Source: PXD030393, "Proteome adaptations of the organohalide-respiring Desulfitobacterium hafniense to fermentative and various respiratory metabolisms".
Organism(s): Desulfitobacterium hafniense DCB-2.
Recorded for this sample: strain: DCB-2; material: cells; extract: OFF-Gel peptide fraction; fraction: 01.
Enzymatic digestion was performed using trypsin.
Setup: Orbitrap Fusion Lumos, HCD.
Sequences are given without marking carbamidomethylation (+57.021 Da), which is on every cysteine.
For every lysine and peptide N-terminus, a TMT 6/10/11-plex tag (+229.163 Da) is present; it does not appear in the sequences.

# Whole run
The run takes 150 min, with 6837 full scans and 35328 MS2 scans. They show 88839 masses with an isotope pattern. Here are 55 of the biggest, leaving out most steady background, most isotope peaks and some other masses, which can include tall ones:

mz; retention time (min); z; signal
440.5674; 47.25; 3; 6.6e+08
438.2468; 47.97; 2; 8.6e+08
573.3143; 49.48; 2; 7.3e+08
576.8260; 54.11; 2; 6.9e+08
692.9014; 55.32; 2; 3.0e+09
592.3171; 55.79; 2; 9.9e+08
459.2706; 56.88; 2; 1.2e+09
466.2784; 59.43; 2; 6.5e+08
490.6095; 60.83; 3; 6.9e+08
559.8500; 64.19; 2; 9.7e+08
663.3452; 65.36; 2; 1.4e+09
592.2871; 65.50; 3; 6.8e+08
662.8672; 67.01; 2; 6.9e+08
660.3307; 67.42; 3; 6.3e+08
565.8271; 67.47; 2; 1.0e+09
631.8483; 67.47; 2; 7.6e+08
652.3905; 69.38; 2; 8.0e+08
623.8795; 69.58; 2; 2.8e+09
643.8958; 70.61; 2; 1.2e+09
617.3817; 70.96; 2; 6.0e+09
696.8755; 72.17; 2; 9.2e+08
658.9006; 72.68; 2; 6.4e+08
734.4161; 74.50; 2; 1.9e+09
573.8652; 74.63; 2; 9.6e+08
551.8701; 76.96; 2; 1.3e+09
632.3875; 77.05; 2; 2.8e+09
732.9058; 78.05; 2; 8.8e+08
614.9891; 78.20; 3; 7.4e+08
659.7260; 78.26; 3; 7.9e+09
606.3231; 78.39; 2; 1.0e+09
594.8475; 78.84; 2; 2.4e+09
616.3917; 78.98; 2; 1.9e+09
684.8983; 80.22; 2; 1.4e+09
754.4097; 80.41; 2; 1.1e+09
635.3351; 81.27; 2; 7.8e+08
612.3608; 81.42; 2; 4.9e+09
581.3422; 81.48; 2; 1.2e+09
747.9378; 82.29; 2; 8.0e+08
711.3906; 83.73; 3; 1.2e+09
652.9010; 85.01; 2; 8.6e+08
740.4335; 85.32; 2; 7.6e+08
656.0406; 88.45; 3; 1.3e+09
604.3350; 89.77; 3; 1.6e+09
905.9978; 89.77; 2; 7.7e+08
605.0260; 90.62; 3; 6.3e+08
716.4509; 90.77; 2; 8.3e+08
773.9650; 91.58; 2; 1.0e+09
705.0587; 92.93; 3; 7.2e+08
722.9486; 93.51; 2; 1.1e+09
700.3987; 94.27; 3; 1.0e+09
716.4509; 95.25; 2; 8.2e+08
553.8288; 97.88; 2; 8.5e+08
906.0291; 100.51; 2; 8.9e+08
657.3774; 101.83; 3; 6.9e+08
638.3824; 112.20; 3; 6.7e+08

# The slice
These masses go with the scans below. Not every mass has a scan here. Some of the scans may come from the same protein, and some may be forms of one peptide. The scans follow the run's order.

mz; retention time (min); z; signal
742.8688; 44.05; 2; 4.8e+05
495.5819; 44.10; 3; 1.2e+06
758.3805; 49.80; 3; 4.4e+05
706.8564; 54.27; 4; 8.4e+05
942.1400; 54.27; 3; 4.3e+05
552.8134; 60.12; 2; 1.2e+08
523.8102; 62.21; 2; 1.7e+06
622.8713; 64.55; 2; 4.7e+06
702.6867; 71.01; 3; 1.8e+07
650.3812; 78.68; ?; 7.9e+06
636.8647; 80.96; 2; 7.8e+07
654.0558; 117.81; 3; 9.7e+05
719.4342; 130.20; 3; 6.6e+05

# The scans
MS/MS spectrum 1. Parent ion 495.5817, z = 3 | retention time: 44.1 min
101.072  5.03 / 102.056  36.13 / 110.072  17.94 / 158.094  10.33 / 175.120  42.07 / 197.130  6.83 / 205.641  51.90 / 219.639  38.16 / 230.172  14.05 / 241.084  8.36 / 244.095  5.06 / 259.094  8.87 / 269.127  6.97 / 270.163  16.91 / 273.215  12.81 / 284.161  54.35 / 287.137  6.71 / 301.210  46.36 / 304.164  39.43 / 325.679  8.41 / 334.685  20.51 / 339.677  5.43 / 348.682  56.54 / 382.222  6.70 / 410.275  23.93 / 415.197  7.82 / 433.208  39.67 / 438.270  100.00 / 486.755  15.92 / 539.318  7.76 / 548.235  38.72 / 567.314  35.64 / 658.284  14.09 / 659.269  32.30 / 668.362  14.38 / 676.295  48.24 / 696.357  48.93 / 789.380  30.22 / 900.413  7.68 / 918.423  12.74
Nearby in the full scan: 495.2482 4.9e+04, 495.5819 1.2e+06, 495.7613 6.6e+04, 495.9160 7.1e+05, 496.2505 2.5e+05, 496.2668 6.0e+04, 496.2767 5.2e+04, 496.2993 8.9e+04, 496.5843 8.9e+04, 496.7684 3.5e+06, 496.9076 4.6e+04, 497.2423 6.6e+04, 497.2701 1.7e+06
Match: AHEEIQDEER
Conf.: very high, 99%
Peak annotations:
y1	175.120
y2	304.164
y3	433.208
y4	548.235
y5	676.295
y6	789.380
y7	918.423
b1	301.210
b2	438.270
b2(2+)	219.639
b3	567.314
b3(2+)	284.161
b4	696.357
b4(2+)	348.682
y1-17	158.094
y2-17	287.137
y3-18	415.197
y5-18	658.284
y5-17	659.269
y7-18	900.413
b4-18(2+)	339.677
a1	273.215
a2	410.275
a3	539.318
a4	668.362
internal EE-18	241.084
internal QD	244.095
internal EE	259.094
immonium Q	101.072
immonium E	102.056
immonium H	110.072
tag ion	230.172

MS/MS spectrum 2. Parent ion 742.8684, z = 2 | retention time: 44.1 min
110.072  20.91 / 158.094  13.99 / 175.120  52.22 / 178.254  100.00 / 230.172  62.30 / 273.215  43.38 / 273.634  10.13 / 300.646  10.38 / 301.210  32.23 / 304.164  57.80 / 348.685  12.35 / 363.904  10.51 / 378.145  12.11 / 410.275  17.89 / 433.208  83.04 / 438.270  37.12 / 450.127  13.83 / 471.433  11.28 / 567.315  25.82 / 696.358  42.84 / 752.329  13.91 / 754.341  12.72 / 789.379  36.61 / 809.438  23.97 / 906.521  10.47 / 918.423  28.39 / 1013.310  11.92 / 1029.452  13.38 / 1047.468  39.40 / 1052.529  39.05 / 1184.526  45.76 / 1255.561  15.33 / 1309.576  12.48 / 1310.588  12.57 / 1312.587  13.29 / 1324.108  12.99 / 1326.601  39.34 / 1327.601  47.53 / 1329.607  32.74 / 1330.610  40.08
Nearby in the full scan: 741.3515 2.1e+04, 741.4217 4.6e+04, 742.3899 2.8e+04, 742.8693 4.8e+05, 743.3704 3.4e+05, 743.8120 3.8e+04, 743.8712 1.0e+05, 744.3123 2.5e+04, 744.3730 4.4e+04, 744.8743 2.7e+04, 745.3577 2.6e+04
Same neutral mass as scan 1, at another charge and at about the same time. Recurring here: that scan's b2, b3, b4, y1, y2, y3, y6 and y7.
Match: AHEEIQDEER
Conf.: very high, 99%
Peak annotations:
y1	175.120
y2	304.164
y3	433.208
y6	789.379
y7	918.423
y8	1047.468
y9	1184.526
b1	301.210
b2	438.270
b3	567.315
b4	696.358
b5	809.438
b7	1052.529
y1-17	158.094
y8-18	1029.452
a1	273.215
a2	410.275
immonium H	110.072
tag ion	230.172

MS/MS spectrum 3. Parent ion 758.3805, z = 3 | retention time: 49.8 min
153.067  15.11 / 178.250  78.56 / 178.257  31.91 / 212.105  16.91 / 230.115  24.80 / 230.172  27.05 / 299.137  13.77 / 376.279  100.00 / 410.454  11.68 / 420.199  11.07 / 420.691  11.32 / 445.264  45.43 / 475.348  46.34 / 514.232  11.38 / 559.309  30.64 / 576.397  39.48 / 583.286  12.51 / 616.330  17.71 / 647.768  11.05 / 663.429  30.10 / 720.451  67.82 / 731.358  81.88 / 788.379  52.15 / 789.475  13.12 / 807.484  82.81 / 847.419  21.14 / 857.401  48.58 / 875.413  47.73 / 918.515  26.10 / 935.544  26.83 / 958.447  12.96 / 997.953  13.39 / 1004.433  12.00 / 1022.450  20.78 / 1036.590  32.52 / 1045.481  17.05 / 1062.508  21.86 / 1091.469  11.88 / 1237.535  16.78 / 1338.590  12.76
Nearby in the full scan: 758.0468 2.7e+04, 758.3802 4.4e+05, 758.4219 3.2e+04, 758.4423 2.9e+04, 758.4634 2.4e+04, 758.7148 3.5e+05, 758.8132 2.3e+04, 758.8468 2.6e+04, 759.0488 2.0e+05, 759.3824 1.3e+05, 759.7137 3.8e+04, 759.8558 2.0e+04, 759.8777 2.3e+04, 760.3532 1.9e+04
Match: SGANGDGSM[Oxidation]SQTQSGSTVK
Conf.: very high, 99%
Peak annotations:
y1	376.279
y2	475.348
y3	576.397
y4	663.429
y5	720.451
y6	807.484
y7	935.544
y8	1036.590
b3	445.264
b4	559.309
b5	616.330
b6	731.358
b7	788.379
b8	875.413
b9	1022.450
b11	1237.535
b12	1338.590
y6-18	789.475
y7-17	918.515
b8-18	857.401
b9-64	958.447
b9-18	1004.433
b10-64	1045.481
b10-18	1091.469
a8	847.419
internal QT-18	212.105
internal QT	230.115
tag ion	230.172

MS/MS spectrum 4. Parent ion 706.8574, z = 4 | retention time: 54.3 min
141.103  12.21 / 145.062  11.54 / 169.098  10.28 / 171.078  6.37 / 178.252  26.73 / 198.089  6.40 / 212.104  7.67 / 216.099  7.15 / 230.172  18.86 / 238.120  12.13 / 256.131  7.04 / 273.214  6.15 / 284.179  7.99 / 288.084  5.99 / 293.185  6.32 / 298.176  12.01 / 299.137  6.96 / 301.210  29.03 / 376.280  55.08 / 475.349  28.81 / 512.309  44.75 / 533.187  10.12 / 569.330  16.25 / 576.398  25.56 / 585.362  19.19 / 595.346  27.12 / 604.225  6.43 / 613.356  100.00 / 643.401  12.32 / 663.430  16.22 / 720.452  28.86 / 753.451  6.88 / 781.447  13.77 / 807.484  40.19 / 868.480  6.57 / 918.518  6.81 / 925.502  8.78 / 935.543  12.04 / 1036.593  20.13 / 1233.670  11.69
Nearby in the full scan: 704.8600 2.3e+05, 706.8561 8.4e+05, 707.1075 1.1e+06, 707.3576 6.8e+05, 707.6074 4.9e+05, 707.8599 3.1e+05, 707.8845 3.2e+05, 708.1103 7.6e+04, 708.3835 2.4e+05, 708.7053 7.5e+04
Relative to scan 3, this peptide measures about 551.28 Da heavier. Shared peaks include scan 3's y1, y2, y3, y4, y5, y6, y7 and y8.
Match: APNTPASGANGDGSM[Oxidation]SQTQSGSTVK
Conf.: very high, 99%
Peak annotations:
y1	376.280
y2	475.349
y3	576.398
y4	663.430
y5	720.452
y6	807.484
y7	935.543
y8	1036.593
b1	301.210
b3	512.309
b4	613.356
b6	781.447
b7	868.480
b8	925.502
y7-17	918.518
y10-18	1233.670
b4-18	595.346
a1	273.214
a4	585.362
a6	753.451
internal PA-28	141.103
internal SG	145.062
internal PA	169.098
internal NT-18	198.089
internal PN	212.104
internal NT	216.099
internal PAS-18	238.120
internal PAS	256.131
tag ion	230.172

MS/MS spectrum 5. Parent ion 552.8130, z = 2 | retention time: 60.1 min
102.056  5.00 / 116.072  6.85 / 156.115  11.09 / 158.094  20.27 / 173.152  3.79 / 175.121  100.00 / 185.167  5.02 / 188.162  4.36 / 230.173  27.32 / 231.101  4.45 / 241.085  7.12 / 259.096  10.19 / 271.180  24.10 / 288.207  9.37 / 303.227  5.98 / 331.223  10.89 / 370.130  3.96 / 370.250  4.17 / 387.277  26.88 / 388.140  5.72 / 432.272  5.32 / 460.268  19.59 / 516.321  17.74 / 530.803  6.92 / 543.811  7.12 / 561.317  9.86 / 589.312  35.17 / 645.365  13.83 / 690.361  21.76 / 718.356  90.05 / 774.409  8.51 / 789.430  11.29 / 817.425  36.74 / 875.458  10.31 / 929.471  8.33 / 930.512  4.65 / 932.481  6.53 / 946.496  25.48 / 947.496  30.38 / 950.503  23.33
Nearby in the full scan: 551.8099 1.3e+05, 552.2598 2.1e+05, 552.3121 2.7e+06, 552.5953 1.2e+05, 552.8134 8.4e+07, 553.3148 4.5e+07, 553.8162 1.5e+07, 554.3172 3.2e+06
Match: TEEEVLR
Conf.: moderate, 80%
Lower-ranked matches: TEEEVIR (very low, 20%)
Peak annotations, taking the likeliest candidate:
y1	175.121
y2	288.207
y3	387.277
y4	516.321
y5	645.365
y6	774.409
b1	331.223
b2	460.268
b3	589.312
b4	718.356
b5	817.425
b6	930.512
y1-17	158.094
y2-17	271.180
y3-17	370.250
a1	303.227
a2	432.272
a3	561.317
a4	690.361
a5	789.430
precursor-18(2+)	543.811
internal EE-28	231.101
internal EE-18	241.085
internal EE	259.096
internal EEE-18	370.130
internal EEE	388.140
immonium E	102.056
tag ion	230.173

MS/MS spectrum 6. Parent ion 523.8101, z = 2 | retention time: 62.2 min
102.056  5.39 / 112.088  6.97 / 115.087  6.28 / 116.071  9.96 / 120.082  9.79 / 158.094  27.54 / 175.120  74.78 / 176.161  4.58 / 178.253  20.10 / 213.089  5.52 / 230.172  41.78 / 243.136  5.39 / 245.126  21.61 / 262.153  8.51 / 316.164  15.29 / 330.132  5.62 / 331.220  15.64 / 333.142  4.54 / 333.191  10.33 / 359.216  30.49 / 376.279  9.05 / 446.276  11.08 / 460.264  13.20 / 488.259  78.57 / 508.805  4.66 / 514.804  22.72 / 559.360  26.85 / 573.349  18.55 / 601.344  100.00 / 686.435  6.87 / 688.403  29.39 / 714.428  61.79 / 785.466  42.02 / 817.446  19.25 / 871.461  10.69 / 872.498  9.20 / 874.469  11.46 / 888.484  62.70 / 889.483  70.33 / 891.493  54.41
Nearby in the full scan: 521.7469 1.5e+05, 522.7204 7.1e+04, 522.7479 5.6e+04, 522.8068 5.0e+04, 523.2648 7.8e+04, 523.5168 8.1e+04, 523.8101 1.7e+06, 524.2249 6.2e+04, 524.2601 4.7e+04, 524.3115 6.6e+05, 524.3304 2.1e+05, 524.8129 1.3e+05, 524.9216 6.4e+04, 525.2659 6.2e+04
Match: EEIIASR
Conf.: very high, 99%
Peak annotations:
y1	175.120
y2	262.153
y3	333.191
y4	446.276
y5	559.360
y6	688.403
b1	359.216
b2	488.259
b3	601.344
b4	714.428
b5	785.466
b6	872.498
y1-17	158.094
y2-17	245.126
y3-17	316.164
a1	331.220
a2	460.264
a3	573.349
a4	686.435
precursor-18(2+)	514.804
internal EI	243.136
immonium E	102.056
immonium R-17	112.088
tag ion	230.172

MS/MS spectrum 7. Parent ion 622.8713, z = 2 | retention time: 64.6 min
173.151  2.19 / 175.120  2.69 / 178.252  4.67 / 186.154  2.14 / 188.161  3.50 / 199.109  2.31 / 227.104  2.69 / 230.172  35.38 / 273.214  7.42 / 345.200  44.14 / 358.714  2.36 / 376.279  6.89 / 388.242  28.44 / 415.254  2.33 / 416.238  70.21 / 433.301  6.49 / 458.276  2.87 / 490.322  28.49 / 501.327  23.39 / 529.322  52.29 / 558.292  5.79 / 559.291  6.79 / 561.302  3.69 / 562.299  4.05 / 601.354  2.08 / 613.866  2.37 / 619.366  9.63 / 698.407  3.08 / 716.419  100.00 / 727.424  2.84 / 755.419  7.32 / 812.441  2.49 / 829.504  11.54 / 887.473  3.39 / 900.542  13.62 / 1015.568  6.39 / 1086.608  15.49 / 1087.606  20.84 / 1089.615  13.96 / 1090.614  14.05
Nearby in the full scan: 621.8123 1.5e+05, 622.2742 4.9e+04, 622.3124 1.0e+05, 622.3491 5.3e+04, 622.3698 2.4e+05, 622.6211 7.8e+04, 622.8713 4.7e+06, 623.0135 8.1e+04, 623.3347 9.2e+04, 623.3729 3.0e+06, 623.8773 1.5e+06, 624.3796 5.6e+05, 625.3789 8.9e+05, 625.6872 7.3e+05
Match: DALPEGGK
Conf.: very high, 99%
Peak annotations:
y1	376.279
y2	433.301
y3	490.322
y4	619.366
y5	716.419
y5(2+)	358.714
y6	829.504
y6(2+)	415.254
y7	900.542
b1	345.200
b2	416.238
b3	529.322
b5	755.419
b6	812.441
y4-18	601.354
y5-18	698.407
a2	388.242
a3	501.327
a5	727.424
precursor-18(2+)	613.866
internal PE-28	199.109
internal PE	227.104
tag ion	230.172

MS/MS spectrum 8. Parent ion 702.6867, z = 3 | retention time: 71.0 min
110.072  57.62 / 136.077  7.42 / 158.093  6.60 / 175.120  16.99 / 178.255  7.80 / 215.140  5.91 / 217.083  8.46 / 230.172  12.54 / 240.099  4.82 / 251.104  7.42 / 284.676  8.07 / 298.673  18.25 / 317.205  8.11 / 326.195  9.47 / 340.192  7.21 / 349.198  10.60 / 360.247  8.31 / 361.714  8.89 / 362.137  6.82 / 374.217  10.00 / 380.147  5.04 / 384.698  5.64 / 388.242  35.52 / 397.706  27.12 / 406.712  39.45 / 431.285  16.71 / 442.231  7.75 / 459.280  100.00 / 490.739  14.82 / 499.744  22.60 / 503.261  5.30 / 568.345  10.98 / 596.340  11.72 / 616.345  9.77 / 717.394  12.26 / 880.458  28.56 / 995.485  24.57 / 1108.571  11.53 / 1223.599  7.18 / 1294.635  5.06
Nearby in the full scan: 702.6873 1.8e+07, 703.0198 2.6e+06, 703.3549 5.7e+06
Match: SAAHTDADIDYTLEQAR
Conf.: very high, 99%
Peak annotations:
y1	175.120
y3	374.217
y4	503.261
y5	616.345
y6	717.394
y7	880.458
y8	995.485
y9	1108.571
y10	1223.599
y11	1294.635
b1	317.205
b2	388.242
b3	459.280
b4	596.340
b4(2+)	298.673
b5(2+)	349.198
b6(2+)	406.712
b7(2+)	442.231
b8(2+)	499.744
y1-17	158.093
b5-18(2+)	340.192
b6-18(2+)	397.706
b8-18(2+)	490.739
a2	360.247
a3	431.285
a4	568.345
internal TL	215.140
internal TD	217.083
internal DYT-18	362.137
internal DYT	380.147
immonium H	110.072
immonium Y	136.077
tag ion	230.172

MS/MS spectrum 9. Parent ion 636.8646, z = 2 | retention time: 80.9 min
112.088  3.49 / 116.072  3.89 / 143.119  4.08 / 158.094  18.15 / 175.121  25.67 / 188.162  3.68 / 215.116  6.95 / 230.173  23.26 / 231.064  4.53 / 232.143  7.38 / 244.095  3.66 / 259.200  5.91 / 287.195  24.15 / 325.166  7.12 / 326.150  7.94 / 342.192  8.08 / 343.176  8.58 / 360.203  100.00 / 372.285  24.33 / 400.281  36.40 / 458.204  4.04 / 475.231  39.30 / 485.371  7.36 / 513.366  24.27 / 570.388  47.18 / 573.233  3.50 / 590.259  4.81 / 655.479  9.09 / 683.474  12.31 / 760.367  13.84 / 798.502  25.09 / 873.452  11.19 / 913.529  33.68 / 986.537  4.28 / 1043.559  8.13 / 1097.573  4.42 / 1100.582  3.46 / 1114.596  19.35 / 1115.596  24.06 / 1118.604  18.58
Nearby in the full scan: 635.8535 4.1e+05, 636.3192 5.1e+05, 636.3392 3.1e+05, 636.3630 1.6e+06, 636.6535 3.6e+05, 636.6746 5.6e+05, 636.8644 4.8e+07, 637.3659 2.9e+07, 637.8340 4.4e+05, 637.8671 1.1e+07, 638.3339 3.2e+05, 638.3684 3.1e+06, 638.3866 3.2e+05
Match: GLLGIDDQGR
Conf.: very high, 99%
Peak annotations:
y1	175.121
y2	232.143
y3	360.203
y4	475.231
y5	590.259
y7	760.367
y8	873.452
y9	986.537
b1	287.195
b2	400.281
b3	513.366
b4	570.388
b5	683.474
b6	798.502
b7	913.529
y1-17	158.094
y2-17	215.116
y3-18	342.192
y3-17	343.176
y4-17	458.204
y5-17	573.233
a1	259.200
a2	372.285
a3	485.371
a5	655.479
internal DD	231.064
internal DQ	244.095
immonium R-17	112.088
tag ion	230.173

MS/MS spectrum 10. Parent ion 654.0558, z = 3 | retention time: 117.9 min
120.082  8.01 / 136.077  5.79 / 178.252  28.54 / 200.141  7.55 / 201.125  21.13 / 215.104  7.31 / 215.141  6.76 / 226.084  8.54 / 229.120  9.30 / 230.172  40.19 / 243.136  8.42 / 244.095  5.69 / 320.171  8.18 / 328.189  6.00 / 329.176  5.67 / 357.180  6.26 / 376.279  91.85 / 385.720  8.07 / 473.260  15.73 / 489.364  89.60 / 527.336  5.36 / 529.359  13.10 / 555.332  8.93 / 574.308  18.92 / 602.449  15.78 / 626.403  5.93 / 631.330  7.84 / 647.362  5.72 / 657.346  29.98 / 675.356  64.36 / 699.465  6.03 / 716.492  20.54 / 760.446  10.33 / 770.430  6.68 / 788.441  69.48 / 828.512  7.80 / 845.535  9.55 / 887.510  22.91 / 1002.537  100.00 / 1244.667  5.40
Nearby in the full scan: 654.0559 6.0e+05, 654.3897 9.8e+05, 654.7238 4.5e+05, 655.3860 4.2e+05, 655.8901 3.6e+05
Match: NETTLVDLENLIK
Conf.: very high, 99%
Peak annotations:
y1	376.279
y2	489.364
y3	602.449
y4	716.492
y5	845.535
b2	473.260
b3	574.308
b4	675.356
b5	788.441
b6	887.510
b7	1002.537
b9	1244.667
y4-17	699.465
y5-17	828.512
b4-18	657.346
b5-18	770.430
a4	647.362
a5	760.446
internal DL-28	201.125
internal VD	215.104
internal TL	215.141
internal EN-18	226.084
internal DL	229.120
internal LE	243.136
internal EN	244.095
internal LVD	328.189
internal LEN	357.180
tag ion	230.172

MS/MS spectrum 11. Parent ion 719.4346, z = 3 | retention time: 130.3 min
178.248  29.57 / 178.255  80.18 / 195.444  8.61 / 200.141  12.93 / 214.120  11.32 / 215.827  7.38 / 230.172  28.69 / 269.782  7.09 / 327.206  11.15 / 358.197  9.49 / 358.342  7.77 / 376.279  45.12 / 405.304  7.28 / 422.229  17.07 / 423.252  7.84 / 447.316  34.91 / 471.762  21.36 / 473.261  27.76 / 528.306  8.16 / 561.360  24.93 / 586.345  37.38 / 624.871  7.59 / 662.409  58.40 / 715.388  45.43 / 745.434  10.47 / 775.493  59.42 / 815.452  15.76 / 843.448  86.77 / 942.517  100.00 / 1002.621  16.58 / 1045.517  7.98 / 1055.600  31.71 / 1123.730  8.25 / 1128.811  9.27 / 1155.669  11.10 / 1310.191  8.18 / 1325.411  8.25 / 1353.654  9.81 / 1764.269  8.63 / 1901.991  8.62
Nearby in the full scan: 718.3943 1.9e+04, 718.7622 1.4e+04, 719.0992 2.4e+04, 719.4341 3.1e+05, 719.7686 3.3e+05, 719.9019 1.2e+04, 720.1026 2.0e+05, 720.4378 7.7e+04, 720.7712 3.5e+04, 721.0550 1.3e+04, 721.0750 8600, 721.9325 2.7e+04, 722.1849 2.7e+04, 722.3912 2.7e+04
Match: DQLEQVLVNILTNAK
Conf.: very high, 99%
Peak annotations:
y1	376.279
y2	447.316
y3	561.360
y4	662.409
y5	775.493
y7	1002.621
b2	473.261
b3	586.345
b4	715.388
b5	843.448
b6	942.517
b7	1055.600
a5	815.452
internal VN	214.120
internal LVN	327.206
tag ion	230.172

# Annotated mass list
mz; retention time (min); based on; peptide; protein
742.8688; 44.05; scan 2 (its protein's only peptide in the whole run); AHEEIQDEER; Major facilitator superfamily MFS_1 (B8G114) (rests on one peptide)
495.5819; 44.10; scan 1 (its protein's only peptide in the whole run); AHEEIQDEER; Major facilitator superfamily MFS_1 (B8G114) (rests on one peptide)
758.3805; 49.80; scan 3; SGANGDGSM[Oxidation]SQTQSGSTVK; Protease 1 (P15636) of Achromobacter lyticus, a contaminant
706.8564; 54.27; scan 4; APNTPASGANGDGSM[Oxidation]SQTQSGSTVK; Protease 1 (P15636) of Achromobacter lyticus, a contaminant
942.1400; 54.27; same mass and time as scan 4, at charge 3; APNTPASGANGDGSM[Oxidation]SQTQSGSTVK; Protease 1 (P15636) of Achromobacter lyticus, a contaminant
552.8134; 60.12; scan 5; TEEEVLR (I or L uncertain); 4Fe-4S ferredoxin-type domain-containing protein (B8G050)
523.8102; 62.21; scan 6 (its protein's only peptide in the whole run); EEIIASR; TIGR01777 family protein (B8G1A3) (rests on one peptide)
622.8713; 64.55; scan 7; DALPEGGK; histidine kinase (B8FZI2)
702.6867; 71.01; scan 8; SAAHTDADIDYTLEQAR; hemL
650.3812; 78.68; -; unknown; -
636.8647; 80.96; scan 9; GLLGIDDQGR; 4Fe-4S ferredoxin-type domain-containing protein (B8G050)
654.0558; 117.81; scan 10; NETTLVDLENLIK; histidine kinase (B8FZI2)
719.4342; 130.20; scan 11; DQLEQVLVNILTNAK; histidine kinase (B8FZI2)

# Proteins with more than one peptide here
- Scans 3 and 4: 2 peptides of Protease 1 (P15636, Achromobacter lyticus), a common contaminant. These scans cover residues 287-311 of its 653 residues.
- Scans 5 and 9: 2 peptides of 4Fe-4S ferredoxin-type domain-containing protein (Dhaf_3088, B8G050). These scans cover residues 36-45 and 52-58 of its 95 residues.
- Scans 7, 10 and 11: 3 peptides of histidine kinase (Dhaf_0197, B8FZI2). These scans cover residues 276-288 and 320-342 of its 436 residues.